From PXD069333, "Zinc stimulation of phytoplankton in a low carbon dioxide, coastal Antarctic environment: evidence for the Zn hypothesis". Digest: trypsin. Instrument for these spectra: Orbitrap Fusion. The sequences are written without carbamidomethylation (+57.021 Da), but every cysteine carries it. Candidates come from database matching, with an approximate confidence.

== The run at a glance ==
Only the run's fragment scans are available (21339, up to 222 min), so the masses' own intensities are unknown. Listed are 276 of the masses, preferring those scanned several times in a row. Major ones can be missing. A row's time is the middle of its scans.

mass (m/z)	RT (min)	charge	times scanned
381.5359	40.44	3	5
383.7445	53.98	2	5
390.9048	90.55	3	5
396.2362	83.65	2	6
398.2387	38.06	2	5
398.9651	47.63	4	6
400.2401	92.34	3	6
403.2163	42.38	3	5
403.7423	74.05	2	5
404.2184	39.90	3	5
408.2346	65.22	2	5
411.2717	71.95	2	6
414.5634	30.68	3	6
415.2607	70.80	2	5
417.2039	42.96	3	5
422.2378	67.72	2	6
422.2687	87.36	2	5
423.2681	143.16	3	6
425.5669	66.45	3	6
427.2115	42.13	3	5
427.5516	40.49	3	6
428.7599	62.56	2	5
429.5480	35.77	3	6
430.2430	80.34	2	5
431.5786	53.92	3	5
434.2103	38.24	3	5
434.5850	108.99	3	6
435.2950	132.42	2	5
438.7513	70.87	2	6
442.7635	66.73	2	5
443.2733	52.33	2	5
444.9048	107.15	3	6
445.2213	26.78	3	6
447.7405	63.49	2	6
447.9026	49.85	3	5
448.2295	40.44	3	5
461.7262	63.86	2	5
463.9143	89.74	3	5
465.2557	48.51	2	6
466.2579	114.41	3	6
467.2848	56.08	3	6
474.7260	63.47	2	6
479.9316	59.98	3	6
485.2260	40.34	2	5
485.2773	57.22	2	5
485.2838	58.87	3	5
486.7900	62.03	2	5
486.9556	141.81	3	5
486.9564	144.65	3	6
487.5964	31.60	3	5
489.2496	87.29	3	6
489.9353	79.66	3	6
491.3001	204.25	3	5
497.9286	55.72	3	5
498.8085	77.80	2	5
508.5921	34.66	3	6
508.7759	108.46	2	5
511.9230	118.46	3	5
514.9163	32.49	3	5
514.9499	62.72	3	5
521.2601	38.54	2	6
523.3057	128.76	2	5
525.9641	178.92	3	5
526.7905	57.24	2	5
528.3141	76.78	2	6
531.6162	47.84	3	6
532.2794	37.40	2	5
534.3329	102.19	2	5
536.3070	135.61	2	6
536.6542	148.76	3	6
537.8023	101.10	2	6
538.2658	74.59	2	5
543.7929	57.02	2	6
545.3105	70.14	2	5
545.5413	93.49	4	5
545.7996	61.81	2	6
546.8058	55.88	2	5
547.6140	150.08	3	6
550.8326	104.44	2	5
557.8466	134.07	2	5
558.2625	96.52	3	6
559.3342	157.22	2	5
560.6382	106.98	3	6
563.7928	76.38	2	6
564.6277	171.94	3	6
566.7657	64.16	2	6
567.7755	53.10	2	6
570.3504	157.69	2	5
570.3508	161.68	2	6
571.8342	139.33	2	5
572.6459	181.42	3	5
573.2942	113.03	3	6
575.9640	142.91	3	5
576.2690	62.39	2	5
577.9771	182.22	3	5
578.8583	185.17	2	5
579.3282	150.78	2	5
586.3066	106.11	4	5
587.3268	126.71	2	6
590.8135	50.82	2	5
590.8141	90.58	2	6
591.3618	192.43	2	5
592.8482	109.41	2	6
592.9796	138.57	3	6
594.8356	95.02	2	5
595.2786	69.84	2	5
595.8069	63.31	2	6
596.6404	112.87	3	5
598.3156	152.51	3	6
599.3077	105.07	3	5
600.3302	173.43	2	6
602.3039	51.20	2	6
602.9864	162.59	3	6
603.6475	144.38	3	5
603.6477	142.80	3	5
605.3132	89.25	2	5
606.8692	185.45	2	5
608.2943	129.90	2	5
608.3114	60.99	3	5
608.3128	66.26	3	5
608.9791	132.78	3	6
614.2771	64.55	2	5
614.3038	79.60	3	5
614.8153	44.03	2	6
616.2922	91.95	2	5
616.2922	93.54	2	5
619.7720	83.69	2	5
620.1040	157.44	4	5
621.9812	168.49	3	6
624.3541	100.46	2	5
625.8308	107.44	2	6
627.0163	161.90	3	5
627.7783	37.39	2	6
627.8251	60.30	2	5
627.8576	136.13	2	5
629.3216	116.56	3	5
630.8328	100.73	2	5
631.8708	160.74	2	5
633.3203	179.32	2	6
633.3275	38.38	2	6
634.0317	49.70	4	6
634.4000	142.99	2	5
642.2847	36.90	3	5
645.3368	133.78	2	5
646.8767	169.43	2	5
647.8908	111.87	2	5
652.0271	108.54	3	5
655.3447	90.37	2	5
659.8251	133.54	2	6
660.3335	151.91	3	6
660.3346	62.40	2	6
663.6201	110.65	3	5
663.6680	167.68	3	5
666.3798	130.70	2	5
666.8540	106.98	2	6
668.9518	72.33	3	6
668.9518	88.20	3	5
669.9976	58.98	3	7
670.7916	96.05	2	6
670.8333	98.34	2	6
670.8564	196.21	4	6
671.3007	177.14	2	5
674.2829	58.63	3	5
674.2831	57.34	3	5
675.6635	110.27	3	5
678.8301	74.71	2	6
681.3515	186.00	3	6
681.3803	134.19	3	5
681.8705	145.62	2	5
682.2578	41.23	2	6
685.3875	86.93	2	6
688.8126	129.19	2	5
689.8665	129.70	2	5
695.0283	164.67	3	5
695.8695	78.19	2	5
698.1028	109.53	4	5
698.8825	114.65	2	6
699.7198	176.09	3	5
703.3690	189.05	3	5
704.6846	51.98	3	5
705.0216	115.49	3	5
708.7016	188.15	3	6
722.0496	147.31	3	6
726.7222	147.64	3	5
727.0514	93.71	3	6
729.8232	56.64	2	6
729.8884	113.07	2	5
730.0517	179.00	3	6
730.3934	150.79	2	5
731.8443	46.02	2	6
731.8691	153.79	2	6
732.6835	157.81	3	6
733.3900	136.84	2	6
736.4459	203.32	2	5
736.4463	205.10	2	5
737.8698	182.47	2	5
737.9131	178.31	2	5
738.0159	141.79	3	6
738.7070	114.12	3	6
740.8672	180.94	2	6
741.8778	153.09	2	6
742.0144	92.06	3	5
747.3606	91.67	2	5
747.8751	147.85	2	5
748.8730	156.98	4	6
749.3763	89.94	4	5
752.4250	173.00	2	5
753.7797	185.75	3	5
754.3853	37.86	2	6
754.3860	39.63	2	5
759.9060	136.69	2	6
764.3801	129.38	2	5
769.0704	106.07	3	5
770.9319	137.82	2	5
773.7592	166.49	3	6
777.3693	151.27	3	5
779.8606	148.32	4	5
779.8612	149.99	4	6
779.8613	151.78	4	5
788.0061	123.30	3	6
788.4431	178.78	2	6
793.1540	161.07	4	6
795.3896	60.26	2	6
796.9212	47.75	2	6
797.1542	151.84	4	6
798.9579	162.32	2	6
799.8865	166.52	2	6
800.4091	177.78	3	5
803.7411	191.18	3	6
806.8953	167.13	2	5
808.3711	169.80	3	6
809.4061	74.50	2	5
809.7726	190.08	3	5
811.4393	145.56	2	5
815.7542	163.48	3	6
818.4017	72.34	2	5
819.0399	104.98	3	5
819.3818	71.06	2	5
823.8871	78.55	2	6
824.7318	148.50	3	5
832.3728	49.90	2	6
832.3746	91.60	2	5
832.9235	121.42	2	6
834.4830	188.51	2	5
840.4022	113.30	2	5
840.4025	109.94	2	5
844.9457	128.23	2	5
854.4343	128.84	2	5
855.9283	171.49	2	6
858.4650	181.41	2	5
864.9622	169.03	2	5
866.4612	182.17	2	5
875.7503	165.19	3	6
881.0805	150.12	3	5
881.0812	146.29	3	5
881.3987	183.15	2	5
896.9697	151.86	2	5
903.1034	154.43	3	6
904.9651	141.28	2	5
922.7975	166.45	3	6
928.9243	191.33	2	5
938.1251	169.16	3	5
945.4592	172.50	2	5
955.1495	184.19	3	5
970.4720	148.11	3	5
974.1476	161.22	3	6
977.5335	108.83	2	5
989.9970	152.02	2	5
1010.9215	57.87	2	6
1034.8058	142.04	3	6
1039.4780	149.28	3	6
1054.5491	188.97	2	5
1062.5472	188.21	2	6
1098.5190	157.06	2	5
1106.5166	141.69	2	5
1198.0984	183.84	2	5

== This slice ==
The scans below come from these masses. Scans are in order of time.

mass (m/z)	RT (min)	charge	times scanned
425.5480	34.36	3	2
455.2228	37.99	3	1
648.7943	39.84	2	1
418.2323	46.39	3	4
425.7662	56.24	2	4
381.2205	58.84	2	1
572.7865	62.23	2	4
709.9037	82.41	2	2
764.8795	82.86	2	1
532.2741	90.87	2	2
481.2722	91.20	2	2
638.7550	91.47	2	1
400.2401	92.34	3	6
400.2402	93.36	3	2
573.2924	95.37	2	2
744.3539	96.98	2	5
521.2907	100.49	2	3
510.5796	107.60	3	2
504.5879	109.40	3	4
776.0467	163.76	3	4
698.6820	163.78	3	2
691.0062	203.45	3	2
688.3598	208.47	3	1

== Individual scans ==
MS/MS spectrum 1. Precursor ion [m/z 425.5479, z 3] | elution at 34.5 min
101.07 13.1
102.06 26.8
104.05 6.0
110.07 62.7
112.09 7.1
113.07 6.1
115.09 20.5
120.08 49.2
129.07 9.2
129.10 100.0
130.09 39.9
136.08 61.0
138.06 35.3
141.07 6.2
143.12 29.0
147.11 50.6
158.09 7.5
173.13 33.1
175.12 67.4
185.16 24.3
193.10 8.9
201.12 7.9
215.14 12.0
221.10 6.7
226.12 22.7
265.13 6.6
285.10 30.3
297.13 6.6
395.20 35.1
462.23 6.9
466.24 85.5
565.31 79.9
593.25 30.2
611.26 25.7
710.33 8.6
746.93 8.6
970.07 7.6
Matches:
  M[Oxidation]HPQTVVAGYR, probability 99%
Marked peaks:
- 175.12: y(1)
- 395.20: y(3)
- 466.24: y(4)
- 565.31: y(5)
- 285.10: b(2)
- 611.26: b(5)
- 710.33: b(6)
- 158.09: y(1)-NH3
- 221.10: b(2)-CH4SO
- 593.25: b(5)-H2O
- 297.13: b(5)-H2O++
- 129.07: internal-AG
- 173.13: internal-TV-CO
- 201.12: internal-TV
- 226.12: internal-PQ
- 101.07: imm(Q)
- 104.05: imm(M)
- 110.07: imm(H)
- 112.09: imm(R-NH3)
- 136.08: imm(Y)

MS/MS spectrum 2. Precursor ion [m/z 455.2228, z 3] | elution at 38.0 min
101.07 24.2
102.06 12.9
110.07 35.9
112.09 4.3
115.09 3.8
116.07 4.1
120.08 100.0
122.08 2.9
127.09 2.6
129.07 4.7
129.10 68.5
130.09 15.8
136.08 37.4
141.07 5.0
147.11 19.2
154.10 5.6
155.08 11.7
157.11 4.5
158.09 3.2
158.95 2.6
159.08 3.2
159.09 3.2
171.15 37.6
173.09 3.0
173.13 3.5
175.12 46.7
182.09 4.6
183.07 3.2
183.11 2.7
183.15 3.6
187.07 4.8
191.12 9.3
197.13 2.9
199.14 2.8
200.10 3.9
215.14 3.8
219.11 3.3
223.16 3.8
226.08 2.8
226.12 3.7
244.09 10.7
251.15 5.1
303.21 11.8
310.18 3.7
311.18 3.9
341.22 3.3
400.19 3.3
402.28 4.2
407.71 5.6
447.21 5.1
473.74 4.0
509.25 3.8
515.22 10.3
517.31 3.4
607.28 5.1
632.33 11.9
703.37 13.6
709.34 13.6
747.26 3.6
Matches:
  QAFADQADDVKR, probability 99%
Marked peaks:
- 175.12: y(1)
- 303.21: y(2)
- 402.28: y(3)
- 517.31: y(4)
- 632.33: y(5)
- 703.37: y(6)
- 473.74: y(8)++
- 509.25: y(9)++
- 200.10: b(2)
- 157.11: y(1)-H2O
- 158.09: y(1)-NH3
- 407.71: y(7)-NH3++
- 182.09: b(2)-H2O
- 183.07: b(2)-NH3
- 515.22: b(5)-H2O
- 101.07: a(1)
- 112.09: imm(R-NH3)
- 120.08: imm(F)

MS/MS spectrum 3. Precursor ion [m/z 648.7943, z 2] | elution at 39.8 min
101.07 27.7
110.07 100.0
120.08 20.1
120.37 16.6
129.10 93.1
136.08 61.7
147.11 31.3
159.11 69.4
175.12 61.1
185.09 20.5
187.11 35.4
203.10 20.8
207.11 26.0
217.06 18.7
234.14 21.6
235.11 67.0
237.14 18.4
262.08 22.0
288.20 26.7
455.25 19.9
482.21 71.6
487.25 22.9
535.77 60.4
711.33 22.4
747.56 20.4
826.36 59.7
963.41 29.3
Matches:
  YAVHDSEFNSK, probability 99%
Marked peaks:
- 147.11: y(1)
- 234.14: y(2)
- 711.33: y(6)
- 826.36: y(7)
- 963.41: y(8)
- 482.21: y(8)++
- 235.11: b(2)
- 129.10: y(1)-H2O
- 207.11: a(2)
- 237.14: internal-VH
- 110.07: imm(H)
- 120.08: imm(F)
- 136.08: imm(Y)

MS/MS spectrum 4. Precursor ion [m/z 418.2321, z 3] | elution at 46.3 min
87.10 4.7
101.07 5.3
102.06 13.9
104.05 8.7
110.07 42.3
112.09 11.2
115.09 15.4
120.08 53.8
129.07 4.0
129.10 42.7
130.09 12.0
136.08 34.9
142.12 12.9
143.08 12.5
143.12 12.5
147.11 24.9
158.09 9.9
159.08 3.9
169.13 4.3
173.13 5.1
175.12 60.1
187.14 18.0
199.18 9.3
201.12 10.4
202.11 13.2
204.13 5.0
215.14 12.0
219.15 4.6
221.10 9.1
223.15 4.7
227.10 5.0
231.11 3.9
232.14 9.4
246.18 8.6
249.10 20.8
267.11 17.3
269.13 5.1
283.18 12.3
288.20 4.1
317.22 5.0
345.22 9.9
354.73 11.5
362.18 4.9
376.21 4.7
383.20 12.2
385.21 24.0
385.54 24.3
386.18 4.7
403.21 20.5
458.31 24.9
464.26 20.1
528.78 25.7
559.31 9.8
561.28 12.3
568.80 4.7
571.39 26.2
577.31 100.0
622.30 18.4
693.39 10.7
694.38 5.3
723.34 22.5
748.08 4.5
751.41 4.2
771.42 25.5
Matches:
  VPERPISAPMR, probability 99%
Marked peaks:
- 175.12: y(1)
- 403.21: y(3)
- 202.11: y(3)++
- 561.28: y(5)
- 771.42: y(7)
- 464.26: y(8)++
- 528.78: y(9)++
- 577.31: y(10)++
- 385.21: y(10)+++
- 158.09: y(1)-NH3
- 386.18: y(3)-NH3
- 568.80: y(10)-NH3++
- 169.13: a(2)
- 383.20: internal-PER
- 102.06: imm(E)
- 104.05: imm(M)
- 112.09: imm(R-NH3)
- 385.54: y(10)+++ iso1

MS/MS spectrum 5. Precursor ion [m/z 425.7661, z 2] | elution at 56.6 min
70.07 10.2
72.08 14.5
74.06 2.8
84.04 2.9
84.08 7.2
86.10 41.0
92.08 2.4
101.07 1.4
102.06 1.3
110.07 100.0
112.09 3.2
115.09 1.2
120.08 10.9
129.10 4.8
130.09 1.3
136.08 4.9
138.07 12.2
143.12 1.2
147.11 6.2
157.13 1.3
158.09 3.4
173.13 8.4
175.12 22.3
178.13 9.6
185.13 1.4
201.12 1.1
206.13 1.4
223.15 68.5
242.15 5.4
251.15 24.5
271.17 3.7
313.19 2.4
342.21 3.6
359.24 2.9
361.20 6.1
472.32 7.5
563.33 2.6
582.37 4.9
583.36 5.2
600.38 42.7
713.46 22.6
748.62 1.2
Matches: no reliable match

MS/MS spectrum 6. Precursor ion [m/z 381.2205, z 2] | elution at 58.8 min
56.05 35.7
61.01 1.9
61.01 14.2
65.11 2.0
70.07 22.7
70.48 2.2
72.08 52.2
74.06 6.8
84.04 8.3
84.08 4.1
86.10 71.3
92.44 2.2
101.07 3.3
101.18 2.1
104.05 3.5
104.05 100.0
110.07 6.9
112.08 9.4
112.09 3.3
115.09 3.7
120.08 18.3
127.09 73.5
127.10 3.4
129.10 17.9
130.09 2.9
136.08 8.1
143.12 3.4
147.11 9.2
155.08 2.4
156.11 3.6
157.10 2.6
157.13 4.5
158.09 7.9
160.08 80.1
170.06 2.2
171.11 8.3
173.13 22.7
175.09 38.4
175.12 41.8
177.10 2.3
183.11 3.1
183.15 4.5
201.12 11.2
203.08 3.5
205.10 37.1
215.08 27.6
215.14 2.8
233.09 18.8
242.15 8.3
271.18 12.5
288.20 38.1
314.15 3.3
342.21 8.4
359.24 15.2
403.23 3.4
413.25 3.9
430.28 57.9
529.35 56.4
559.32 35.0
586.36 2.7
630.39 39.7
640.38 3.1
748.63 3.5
Matches:
  MTVAALR, probability 99%
Marked peaks:
- 175.12: y(1)
- 288.20: y(2)
- 359.24: y(3)
- 430.28: y(4)
- 529.35: y(5)
- 630.39: y(6)
- 233.09: b(2)
- 158.09: y(1)-NH3
- 271.18: y(2)-NH3
- 342.21: y(3)-NH3
- 413.25: y(4)-NH3
- 215.08: b(2)-H2O
- 314.15: b(3)-H2O
- 205.10: a(2)
- 143.12: internal-VA-CO
- 171.11: internal-VA
- 173.13: internal-TV-CO
- 183.11: internal-TV-H2O
- 201.12: internal-TV
- 242.15: internal-VAA
- 72.08: imm(V)
- 74.06: imm(T)
- 86.10: imm(L/I)
- 104.05: imm(M)
- 112.09: imm(R-NH3)

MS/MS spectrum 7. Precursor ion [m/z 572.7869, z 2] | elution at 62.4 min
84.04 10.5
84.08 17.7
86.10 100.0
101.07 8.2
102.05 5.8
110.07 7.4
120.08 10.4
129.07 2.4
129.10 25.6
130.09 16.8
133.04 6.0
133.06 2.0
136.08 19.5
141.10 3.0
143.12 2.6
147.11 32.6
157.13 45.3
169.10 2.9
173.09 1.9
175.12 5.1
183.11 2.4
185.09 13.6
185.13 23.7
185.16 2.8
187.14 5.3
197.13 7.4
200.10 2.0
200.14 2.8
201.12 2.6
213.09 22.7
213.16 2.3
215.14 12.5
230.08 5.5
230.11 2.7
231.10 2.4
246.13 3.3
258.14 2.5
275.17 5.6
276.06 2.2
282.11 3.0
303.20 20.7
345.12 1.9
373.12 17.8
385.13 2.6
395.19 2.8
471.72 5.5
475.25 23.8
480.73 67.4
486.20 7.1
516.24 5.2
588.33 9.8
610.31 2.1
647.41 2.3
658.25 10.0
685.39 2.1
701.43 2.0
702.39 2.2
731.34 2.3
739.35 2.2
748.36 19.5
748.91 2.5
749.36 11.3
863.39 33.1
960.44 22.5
Matches:
  LAPDCIGDGVK, probability 99%
Marked peaks:
- 147.11: y(1)
- 303.20: y(3)
- 475.25: y(5)
- 588.33: y(6)
- 748.36: y(7)
- 863.39: y(8)
- 960.44: y(9)
- 480.73: y(9)++
- 516.24: y(10)++
- 185.13: b(2)
- 129.10: y(1)-H2O
- 130.09: y(1)-NH3
- 731.34: y(7)-NH3
- 471.72: y(9)-H2O++
- 157.13: a(2)
- 141.10: internal-AP-CO
- 169.10: internal-AP
- 185.09: internal-PD-CO
- 213.09: internal-PD
- 230.08: internal-GDG
- 276.06: internal-DC
- 373.12: internal-PDC
- 486.20: internal-PDCI
- 658.25: internal-PDCIGD
- 84.08: imm(K-NH3)
- 86.10: imm(L/I)
- 133.04: imm(C(cam))

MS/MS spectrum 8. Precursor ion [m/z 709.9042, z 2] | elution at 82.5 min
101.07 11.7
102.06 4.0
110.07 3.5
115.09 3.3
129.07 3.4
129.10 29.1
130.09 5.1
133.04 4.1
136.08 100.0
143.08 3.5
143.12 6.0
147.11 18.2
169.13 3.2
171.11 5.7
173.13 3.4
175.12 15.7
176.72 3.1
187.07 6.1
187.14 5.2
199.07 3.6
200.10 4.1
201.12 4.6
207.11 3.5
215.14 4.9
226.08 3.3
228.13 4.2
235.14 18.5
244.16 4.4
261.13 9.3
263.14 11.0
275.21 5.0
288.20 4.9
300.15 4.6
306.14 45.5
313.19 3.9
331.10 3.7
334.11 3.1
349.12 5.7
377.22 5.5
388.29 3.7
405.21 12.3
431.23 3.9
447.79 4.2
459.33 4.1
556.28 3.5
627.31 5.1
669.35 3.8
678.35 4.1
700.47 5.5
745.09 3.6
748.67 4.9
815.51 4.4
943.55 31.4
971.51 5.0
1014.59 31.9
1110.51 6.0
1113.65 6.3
Matches:
  AAYVAGADLQALKK, probability 99%
Marked peaks:
- 147.11: y(1)
- 275.21: y(2)
- 388.29: y(3)
- 459.33: y(4)
- 700.47: y(6)
- 815.51: y(7)
- 943.55: y(9)
- 1014.59: y(10)
- 1113.65: y(11)
- 143.08: b(2)
- 306.14: b(3)
- 405.21: b(4)
- 129.10: y(1)-H2O
- 130.09: y(1)-NH3
- 115.09: a(2)
- 377.22: a(4)
- 129.07: internal-AG
- 143.12: internal-VA-CO
- 171.11: internal-VA
- 187.07: internal-AD
- 200.10: internal-QA
- 228.13: internal-VAG
- 235.14: internal-YV-CO
- 263.14: internal-YV
- 300.15: internal-ADL
- 313.19: internal-LQA
- 101.07: imm(Q)
- 136.08: imm(Y)

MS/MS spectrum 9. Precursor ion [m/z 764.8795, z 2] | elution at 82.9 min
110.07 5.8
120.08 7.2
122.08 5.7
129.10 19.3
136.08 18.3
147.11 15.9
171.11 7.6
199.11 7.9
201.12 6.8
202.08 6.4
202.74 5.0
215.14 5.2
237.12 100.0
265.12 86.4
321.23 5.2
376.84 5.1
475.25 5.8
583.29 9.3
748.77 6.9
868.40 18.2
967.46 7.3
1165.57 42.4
Matches:
  TYVPTVYTEEQAK, probability 99%
Marked peaks:
- 147.11: y(1)
- 475.25: y(4)
- 868.40: y(7)
- 967.46: y(8)
- 1165.57: y(10)
- 583.29: y(10)++
- 265.12: b(2)
- 129.10: y(1)-H2O
- 201.12: y(2)-NH3
- 237.12: a(2)
- 171.11: internal-PT-CO
- 199.11: internal-PT
- 136.08: imm(Y)

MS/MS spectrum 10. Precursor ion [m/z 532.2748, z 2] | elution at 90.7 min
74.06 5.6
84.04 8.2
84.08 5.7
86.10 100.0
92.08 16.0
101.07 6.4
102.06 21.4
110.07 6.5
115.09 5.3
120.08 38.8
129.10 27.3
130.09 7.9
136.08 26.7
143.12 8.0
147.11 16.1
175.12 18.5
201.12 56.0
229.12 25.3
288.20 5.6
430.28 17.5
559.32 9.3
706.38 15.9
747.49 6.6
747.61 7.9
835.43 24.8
Matches:
  VEEFEAALR, probability 99%
Marked peaks:
- 175.12: y(1)
- 288.20: y(2)
- 430.28: y(4)
- 559.32: y(5)
- 706.38: y(6)
- 835.43: y(7)
- 229.12: b(2)
- 201.12: a(2)
- 84.04: imm(E-H2O)
- 86.10: imm(L/I)
- 102.06: imm(E)
- 120.08: imm(F)

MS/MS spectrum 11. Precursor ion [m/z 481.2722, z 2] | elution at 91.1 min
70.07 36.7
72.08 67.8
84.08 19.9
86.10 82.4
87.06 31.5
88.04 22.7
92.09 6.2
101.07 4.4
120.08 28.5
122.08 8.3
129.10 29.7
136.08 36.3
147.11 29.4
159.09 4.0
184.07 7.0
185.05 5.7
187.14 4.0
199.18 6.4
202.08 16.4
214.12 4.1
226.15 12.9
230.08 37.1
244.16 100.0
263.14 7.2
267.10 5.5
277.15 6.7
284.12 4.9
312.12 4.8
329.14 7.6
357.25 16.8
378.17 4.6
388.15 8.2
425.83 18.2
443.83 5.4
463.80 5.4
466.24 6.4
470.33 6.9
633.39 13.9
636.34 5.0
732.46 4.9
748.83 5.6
Matches:
  NDVYLLPK, probability 99%
Marked peaks:
- 147.11: y(1)
- 244.16: y(2)
- 357.25: y(3)
- 470.33: y(4)
- 633.39: y(5)
- 732.46: y(6)
- 230.08: b(2)
- 329.14: b(3)
- 129.10: y(1)-H2O
- 226.15: y(2)-H2O
- 312.12: b(3)-NH3
- 87.06: a(1)
- 202.08: a(2)
- 263.14: internal-VY
- 277.15: internal-YL
- 378.17: internal-DVY
- 70.07: imm(P)
- 72.08: imm(V)
- 84.08: imm(K-NH3)
- 86.10: imm(L/I)
- 88.04: imm(D)
- 136.08: imm(Y)

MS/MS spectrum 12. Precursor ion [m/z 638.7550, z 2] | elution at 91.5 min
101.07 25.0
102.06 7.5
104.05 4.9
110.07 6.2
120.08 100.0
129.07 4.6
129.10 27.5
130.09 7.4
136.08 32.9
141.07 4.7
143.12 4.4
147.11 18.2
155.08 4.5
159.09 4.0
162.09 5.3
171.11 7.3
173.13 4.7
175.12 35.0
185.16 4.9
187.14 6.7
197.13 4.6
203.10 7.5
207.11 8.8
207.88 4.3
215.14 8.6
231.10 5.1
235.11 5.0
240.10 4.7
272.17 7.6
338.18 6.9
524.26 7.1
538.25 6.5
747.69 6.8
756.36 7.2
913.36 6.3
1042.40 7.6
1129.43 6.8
Matches:
  FSEDNCWYR, probability 99%
Marked peaks:
- 175.12: y(1)
- 338.18: y(2)
- 524.26: y(3)
- 913.36: y(6)
- 1042.40: y(7)
- 1129.43: y(8)
- 235.11: b(2)
- 207.11: a(2)
- 102.06: imm(E)
- 120.08: imm(F)
- 136.08: imm(Y)
- 159.09: imm(W)

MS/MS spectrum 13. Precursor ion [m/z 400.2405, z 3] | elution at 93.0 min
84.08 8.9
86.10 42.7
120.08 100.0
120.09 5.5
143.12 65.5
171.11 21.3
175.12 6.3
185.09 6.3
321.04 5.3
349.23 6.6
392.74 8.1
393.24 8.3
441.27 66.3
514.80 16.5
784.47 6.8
Matches: no reliable match

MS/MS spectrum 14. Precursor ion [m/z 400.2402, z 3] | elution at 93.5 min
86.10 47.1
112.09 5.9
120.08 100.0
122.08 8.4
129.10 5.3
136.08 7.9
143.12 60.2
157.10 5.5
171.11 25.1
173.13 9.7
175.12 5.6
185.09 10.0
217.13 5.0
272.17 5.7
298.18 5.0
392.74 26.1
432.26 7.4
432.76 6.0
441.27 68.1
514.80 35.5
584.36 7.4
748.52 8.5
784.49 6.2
Matches: not identified

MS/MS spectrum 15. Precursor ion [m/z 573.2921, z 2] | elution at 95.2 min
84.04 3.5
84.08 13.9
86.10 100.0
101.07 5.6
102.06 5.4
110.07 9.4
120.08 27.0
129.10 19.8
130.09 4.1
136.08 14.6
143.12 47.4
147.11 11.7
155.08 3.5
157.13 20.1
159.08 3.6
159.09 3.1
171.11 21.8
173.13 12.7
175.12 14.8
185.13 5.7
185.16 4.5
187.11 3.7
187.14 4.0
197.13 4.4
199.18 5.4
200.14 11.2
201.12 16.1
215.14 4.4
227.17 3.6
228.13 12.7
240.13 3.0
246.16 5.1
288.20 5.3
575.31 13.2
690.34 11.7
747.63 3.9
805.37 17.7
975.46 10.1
Matches:
  GLGLDDTLDAR, probability 99%
Marked peaks:
- 175.12: y(1)
- 246.16: y(2)
- 575.31: y(5)
- 690.34: y(6)
- 805.37: y(7)
- 975.46: y(9)
- 171.11: b(2)
- 228.13: b(3)
- 143.12: a(2)
- 200.14: a(3)
- 187.14: internal-TL-CO
- 197.13: internal-TL-H2O
- 215.14: internal-TL
- 86.10: imm(L/I)

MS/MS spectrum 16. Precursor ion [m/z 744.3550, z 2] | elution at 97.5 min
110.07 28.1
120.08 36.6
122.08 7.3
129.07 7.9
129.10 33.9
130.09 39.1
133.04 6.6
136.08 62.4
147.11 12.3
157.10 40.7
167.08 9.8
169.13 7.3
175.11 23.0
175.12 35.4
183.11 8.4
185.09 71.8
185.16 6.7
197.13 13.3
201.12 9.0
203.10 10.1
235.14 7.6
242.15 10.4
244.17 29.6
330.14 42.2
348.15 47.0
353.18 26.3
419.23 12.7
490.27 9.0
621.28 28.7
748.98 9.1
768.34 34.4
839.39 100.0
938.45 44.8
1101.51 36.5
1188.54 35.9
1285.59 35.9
Matches: no peptide assigned

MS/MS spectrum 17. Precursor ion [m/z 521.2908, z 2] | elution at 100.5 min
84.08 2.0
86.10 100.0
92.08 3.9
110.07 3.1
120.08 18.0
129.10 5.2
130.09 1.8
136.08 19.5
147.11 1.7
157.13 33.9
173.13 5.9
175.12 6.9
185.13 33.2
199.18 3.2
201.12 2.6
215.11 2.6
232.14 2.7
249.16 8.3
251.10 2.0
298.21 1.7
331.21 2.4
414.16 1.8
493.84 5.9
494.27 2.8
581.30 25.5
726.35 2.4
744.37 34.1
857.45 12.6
Matches:
  ALIYSYVGR, probability 99%
Marked peaks:
- 175.12: y(1)
- 232.14: y(2)
- 331.21: y(3)
- 494.27: y(4)
- 581.30: y(5)
- 744.37: y(6)
- 857.45: y(7)
- 185.13: b(2)
- 298.21: b(3)
- 215.11: y(2)-NH3
- 726.35: y(6)-H2O
- 157.13: a(2)
- 251.10: internal-YS
- 414.16: internal-YSY
- 86.10: imm(L/I)
- 136.08: imm(Y)

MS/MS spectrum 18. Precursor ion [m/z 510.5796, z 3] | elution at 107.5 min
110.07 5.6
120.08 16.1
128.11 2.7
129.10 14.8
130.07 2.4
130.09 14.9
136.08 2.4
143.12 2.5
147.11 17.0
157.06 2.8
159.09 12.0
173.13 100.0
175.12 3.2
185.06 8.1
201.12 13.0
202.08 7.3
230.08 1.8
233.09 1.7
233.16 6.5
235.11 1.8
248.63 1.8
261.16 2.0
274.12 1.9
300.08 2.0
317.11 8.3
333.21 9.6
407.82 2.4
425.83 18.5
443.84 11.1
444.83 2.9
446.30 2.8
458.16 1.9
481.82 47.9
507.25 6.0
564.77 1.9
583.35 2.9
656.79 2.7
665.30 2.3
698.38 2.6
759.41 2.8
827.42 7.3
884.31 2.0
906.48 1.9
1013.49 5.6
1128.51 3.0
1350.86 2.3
Matches: no peptide assigned

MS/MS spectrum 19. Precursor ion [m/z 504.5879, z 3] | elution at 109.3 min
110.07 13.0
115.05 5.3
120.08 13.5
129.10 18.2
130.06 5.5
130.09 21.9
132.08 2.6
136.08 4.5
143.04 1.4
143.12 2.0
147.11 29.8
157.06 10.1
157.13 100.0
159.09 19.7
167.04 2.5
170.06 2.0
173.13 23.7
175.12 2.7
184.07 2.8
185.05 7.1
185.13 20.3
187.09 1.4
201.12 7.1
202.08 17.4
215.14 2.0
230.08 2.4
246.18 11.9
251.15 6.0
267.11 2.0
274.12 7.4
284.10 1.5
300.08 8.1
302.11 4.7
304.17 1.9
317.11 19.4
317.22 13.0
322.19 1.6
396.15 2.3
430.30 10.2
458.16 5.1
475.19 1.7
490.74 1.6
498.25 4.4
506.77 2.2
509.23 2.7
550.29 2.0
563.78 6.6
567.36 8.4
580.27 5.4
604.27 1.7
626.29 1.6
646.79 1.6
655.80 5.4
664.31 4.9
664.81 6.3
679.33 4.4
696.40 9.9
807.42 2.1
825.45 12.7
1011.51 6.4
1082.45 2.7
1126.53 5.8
Matches:
  ALSNDWEEHLAVK, probability 99%
Marked peaks:
- 147.11: y(1)
- 246.18: y(2)
- 317.22: y(3)
- 430.30: y(4)
- 567.36: y(5)
- 696.40: y(6)
- 825.45: y(7)
- 563.78: y(9)++
- 664.31: y(11)++
- 185.13: b(2)
- 1082.45: b(9)
- 129.10: y(1)-H2O
- 130.09: y(1)-NH3
- 655.80: y(11)-NH3++
- 157.13: a(2)
- 173.13: internal-LS-CO
- 184.07: internal-SN-H2O
- 201.12: internal-LS
- 202.08: internal-SN
- 230.08: internal-ND
- 251.15: internal-HL
- 267.11: internal-EH
- 274.12: internal-DW-CO
- 302.11: internal-DW
- 317.11: internal-SND
- 322.19: internal-HLA
- 396.15: internal-EEH
- 509.23: internal-EEHL
- 110.07: imm(H)
- 159.09: imm(W)
- 664.81: y(11)++ iso1

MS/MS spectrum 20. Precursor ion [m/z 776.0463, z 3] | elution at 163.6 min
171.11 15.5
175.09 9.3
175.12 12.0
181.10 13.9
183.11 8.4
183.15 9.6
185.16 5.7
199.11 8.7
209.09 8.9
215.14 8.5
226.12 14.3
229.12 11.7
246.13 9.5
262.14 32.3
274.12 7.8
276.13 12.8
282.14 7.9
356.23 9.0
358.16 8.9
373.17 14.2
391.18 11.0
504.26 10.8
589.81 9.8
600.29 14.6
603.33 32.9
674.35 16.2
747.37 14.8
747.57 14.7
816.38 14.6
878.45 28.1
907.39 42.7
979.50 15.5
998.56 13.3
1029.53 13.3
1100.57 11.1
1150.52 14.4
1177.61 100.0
Matches:
  NKIDEFCLEPTTFQVLEDK, probability 99%
Marked peaks:
- 262.14: y(2)
- 391.18: y(3)
- 504.26: y(4)
- 603.33: y(5)
- 878.45: y(7)
- 979.50: y(8)
- 1177.61: y(10)
- 356.23: b(3)
- 600.29: b(5)
- 747.37: b(6)
- 907.39: b(7)
- 373.17: y(3)-H2O
- 226.12: b(2)-NH3
- 171.11: internal-PT-CO
- 181.10: internal-PT-H2O
- 199.11: internal-PT
- 229.12: internal-ID
- 246.13: internal-CL-CO
- 274.12: internal-CL
- 276.13: internal-FQ
- 674.35: internal-PTTFQV

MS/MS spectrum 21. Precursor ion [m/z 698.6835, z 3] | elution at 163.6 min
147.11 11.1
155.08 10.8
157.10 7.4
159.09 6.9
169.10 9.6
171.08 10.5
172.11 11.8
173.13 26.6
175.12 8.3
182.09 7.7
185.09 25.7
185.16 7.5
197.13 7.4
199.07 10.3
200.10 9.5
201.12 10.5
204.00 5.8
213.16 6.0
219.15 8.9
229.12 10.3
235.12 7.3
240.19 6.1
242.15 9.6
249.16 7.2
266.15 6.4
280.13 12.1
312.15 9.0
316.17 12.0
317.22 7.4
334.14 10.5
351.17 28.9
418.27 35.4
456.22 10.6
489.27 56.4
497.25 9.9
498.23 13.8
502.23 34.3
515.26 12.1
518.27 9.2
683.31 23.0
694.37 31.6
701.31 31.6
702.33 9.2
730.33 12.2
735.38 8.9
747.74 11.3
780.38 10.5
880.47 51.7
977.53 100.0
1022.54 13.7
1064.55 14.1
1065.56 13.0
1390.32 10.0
Matches:
  QAPAFADLDTSPSVFETGIK, probability 99%
Marked peaks:
- 147.11: y(1)
- 317.22: y(3)
- 418.27: y(4)
- 694.37: y(6)
- 880.47: y(8)
- 977.53: y(9)
- 489.27: y(9)++
- 1064.55: y(10)
- 200.10: b(2)
- 515.26: b(5)
- 701.31: b(7)
- 201.12: y(4)-NH3++
- 182.09: b(2)-H2O
- 280.13: b(3)-NH3
- 351.17: b(4)-NH3
- 497.25: b(5)-H2O
- 498.23: b(5)-NH3
- 683.31: b(7)-H2O
- 172.11: a(2)
- 157.10: internal-SP-CO
- 169.10: internal-AP
- 185.09: internal-SP
- 229.12: internal-DL
- 316.17: internal-PAF
- 334.14: internal-FAD
- 502.23: internal-PAFAD

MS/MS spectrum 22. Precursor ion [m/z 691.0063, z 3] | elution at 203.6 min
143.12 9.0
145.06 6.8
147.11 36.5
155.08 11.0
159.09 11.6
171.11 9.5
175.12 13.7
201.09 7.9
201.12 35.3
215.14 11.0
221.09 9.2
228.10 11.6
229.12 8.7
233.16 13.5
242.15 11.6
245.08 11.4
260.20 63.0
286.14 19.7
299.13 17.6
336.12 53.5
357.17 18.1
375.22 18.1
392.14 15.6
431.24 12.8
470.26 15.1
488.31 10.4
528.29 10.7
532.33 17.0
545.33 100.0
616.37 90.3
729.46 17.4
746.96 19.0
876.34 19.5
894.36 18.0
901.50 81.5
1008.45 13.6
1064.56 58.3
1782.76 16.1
Matches:
  SGTAWDEFIYGDLAGLDLK, probability 99%
Marked peaks:
- 147.11: y(1)
- 260.20: y(2)
- 375.22: y(3)
- 488.31: y(4)
- 545.33: y(5)
- 616.37: y(6)
- 729.46: y(7)
- 901.50: y(9)
- 1064.56: y(10)
- 145.06: b(2)
- 894.36: b(8)
- 228.10: b(3)-H2O
- 299.13: b(4)-H2O
- 143.12: internal-GL-CO
- 171.11: internal-GL
- 201.12: internal-DL-CO
- 221.09: internal-YG
- 229.12: internal-DL
- 242.15: internal-LAG
- 245.08: internal-DE
- 286.14: internal-GDL
- 336.12: internal-YGD
- 357.17: internal-GDLA
- 392.14: internal-DEF
- 159.09: imm(W)

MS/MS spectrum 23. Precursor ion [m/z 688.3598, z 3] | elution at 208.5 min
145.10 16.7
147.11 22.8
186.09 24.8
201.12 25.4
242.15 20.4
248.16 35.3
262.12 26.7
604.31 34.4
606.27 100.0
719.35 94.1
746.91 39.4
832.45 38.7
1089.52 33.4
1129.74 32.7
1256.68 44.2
Matches:
  ATFNAVLGSLQELLDNETK, probability 90%
Marked peaks:
- 147.11: y(1)
- 248.16: y(2)
- 606.27: y(5)
- 719.35: y(6)
- 832.45: y(7)
- 1089.52: y(9)
- 604.31: b(6)
- 145.10: a(2)
- 186.09: internal-NA
- 201.12: internal-SL
- 242.15: internal-LQ
- 262.12: internal-FN

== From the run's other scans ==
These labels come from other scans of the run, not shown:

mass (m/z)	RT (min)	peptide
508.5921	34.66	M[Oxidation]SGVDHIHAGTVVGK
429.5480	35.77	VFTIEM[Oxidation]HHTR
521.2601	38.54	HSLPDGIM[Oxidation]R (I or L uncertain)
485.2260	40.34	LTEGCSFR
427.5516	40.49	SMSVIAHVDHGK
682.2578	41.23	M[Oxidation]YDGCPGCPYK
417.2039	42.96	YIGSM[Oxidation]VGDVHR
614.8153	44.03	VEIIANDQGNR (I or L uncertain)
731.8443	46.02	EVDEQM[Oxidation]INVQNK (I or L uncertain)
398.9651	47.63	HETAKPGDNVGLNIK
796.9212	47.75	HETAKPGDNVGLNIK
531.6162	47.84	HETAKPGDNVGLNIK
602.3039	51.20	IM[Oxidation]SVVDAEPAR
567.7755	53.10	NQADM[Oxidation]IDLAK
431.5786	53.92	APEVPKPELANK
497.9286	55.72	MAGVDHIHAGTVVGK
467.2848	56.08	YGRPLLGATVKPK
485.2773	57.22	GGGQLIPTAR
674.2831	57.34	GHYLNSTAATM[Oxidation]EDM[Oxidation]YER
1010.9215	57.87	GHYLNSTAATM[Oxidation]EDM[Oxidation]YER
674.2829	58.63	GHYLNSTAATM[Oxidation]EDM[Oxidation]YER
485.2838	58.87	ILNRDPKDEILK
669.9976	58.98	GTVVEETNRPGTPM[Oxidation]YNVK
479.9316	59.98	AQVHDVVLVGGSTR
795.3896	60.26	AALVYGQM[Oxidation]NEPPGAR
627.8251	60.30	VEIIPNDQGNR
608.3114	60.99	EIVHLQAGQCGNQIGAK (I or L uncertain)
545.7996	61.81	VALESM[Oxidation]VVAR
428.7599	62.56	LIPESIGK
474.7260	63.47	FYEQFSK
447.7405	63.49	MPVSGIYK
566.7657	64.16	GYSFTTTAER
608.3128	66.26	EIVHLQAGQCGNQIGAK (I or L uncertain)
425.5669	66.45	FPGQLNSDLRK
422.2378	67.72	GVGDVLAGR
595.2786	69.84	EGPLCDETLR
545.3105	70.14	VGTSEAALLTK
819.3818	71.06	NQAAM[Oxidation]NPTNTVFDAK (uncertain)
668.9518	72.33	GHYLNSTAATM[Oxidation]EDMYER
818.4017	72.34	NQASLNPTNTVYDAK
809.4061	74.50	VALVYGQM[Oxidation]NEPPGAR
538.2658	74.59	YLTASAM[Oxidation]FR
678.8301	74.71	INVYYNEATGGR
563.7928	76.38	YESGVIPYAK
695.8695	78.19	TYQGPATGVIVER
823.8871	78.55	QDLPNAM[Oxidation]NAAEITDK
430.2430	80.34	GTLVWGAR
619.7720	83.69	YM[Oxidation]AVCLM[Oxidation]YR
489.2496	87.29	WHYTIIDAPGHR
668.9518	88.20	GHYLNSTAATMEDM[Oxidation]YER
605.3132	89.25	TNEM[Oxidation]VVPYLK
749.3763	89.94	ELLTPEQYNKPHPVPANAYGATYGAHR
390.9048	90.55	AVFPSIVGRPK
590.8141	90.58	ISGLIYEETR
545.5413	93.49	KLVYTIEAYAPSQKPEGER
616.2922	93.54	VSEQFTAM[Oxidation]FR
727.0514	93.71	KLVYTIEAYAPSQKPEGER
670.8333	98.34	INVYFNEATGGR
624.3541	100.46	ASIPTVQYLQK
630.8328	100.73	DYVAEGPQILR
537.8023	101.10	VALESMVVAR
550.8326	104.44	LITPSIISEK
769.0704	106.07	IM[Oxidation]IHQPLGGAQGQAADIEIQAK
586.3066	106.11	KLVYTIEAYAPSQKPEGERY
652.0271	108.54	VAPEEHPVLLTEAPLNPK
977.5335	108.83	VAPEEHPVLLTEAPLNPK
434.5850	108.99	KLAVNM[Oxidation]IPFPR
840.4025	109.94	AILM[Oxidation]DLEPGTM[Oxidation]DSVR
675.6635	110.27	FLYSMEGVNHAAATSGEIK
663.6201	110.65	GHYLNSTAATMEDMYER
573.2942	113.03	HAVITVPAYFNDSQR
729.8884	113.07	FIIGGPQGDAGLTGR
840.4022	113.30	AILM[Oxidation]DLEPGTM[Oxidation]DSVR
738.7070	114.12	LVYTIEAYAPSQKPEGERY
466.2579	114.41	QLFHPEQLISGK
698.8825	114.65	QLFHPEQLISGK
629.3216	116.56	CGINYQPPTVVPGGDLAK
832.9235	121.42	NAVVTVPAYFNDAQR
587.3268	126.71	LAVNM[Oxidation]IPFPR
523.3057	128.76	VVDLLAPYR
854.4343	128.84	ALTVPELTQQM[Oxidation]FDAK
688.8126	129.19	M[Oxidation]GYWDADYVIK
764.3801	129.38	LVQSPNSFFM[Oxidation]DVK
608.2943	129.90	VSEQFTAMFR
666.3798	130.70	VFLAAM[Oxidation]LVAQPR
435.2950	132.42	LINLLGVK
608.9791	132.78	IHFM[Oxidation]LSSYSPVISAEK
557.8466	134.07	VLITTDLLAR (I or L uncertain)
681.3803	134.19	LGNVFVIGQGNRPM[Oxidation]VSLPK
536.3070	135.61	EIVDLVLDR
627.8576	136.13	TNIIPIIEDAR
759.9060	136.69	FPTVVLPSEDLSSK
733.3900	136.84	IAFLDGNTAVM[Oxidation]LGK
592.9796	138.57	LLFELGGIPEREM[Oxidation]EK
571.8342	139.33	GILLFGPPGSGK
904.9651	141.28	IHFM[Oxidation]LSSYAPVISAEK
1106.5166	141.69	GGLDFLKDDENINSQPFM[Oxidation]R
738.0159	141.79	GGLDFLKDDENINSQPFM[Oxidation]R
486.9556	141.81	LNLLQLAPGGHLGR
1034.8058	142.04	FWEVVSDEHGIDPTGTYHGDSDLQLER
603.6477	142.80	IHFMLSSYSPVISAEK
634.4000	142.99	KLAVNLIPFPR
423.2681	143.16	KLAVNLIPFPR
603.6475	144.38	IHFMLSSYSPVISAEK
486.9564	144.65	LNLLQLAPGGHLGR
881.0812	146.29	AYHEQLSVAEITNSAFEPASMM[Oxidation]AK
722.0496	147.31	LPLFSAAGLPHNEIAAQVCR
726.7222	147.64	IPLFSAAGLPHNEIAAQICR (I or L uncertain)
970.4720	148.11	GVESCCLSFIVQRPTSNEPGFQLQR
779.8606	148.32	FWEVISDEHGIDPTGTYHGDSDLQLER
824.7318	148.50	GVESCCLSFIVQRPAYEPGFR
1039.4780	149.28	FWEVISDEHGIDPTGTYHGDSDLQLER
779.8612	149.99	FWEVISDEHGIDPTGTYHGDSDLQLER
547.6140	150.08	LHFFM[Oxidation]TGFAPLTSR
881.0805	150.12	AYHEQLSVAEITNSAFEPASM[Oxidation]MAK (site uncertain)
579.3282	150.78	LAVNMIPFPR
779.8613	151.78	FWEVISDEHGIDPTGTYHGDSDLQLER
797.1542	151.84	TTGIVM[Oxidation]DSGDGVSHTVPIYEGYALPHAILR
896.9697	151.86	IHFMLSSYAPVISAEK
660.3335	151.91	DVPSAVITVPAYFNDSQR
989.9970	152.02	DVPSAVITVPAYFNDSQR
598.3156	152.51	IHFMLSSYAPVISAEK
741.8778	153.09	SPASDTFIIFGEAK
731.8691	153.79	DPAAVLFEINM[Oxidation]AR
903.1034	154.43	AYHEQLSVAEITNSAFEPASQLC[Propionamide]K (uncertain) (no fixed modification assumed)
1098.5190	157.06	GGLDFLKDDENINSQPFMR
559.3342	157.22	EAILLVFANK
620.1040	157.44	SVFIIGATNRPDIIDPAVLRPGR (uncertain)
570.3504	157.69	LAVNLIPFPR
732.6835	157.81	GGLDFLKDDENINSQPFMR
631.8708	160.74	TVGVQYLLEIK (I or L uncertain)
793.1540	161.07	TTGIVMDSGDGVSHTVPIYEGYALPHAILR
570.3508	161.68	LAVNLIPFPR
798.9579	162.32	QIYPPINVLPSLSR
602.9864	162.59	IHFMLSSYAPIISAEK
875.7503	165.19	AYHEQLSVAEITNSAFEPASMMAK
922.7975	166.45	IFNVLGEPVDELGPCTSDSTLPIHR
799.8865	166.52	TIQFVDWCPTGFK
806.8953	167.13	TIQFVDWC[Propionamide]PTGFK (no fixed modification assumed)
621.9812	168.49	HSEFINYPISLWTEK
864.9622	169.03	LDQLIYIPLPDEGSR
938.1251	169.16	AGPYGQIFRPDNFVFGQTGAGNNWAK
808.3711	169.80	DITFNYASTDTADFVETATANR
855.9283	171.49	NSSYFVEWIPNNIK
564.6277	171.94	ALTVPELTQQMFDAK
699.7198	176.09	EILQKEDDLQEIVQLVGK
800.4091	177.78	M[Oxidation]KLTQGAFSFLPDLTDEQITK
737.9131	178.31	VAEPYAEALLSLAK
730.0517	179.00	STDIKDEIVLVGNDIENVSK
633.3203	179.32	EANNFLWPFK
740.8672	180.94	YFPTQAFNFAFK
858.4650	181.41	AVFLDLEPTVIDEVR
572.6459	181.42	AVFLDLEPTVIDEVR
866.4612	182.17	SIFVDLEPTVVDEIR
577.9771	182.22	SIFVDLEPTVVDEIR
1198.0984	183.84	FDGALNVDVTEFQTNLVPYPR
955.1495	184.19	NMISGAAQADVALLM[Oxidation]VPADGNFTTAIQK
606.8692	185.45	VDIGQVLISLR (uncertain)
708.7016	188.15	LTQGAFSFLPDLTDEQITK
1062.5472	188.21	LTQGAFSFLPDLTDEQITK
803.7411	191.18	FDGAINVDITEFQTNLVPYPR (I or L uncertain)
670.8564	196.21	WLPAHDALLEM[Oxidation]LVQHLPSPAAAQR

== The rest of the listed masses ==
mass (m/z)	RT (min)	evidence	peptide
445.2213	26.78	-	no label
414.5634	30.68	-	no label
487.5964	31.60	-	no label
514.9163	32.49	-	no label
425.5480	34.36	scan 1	M[Oxidation]HPQTVVAGYR
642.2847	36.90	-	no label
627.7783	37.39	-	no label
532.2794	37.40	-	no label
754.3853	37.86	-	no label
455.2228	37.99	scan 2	QAFADQADDVKR
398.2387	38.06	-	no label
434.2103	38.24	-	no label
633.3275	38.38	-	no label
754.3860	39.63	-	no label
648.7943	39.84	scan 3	YAVHDSEFNSK
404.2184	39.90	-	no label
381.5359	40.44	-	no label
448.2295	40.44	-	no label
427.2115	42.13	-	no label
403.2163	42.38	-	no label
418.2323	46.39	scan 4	VPERPISAPMR
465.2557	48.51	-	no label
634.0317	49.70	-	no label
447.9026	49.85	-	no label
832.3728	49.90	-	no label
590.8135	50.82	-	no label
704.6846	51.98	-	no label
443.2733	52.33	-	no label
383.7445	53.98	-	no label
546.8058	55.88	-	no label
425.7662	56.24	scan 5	no label
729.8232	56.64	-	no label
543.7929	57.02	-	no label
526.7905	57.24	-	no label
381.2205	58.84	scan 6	MTVAALR
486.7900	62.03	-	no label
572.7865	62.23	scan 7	LAPDCIGDGVK
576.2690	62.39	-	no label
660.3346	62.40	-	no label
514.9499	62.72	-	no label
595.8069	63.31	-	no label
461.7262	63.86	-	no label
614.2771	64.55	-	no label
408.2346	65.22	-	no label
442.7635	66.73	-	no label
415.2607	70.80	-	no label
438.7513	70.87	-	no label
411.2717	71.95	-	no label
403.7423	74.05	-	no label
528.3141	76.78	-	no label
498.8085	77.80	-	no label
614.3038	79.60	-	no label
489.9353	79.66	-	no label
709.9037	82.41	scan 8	AAYVAGADLQALKK
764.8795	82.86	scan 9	TYVPTVYTEEQAK
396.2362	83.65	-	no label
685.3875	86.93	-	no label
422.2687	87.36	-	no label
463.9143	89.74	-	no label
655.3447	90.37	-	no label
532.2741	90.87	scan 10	VEEFEAALR
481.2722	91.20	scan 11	NDVYLLPK
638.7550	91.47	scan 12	FSEDNCWYR
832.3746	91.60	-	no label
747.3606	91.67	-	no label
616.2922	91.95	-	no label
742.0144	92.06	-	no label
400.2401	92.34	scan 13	no label
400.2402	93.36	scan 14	no label
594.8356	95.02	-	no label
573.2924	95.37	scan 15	GLGLDDTLDAR
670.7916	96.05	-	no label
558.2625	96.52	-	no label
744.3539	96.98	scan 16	no label
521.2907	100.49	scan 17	ALIYSYVGR
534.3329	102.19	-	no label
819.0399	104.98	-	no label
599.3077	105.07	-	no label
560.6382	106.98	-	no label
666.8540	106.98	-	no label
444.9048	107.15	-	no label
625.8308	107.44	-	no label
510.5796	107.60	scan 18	no label
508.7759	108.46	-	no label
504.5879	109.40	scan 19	ALSNDWEEHLAVK
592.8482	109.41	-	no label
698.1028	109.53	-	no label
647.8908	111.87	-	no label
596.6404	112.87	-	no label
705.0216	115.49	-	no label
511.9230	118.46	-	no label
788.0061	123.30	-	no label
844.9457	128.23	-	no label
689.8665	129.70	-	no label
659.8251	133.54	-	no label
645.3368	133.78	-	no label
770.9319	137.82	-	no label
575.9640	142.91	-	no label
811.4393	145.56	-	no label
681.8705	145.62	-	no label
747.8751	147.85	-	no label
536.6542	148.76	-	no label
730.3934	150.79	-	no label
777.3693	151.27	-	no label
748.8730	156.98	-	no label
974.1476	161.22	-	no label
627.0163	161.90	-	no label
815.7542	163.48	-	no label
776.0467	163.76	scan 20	NKIDEFCLEPTTFQVLEDK
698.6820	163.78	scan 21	QAPAFADLDTSPSVFETGIK
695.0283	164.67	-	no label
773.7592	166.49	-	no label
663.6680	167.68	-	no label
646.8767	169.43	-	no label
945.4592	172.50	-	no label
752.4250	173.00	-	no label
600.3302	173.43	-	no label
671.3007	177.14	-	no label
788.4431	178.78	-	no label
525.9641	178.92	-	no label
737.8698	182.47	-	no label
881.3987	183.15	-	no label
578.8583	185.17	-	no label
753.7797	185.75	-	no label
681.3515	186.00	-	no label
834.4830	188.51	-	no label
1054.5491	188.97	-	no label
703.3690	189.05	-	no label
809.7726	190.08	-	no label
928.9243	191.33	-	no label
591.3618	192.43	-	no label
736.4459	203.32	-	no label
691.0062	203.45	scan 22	SGTAWDEFIYGDLAGLDLK
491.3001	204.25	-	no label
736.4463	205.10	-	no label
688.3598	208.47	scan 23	ATFNAVLGSLQELLDNETK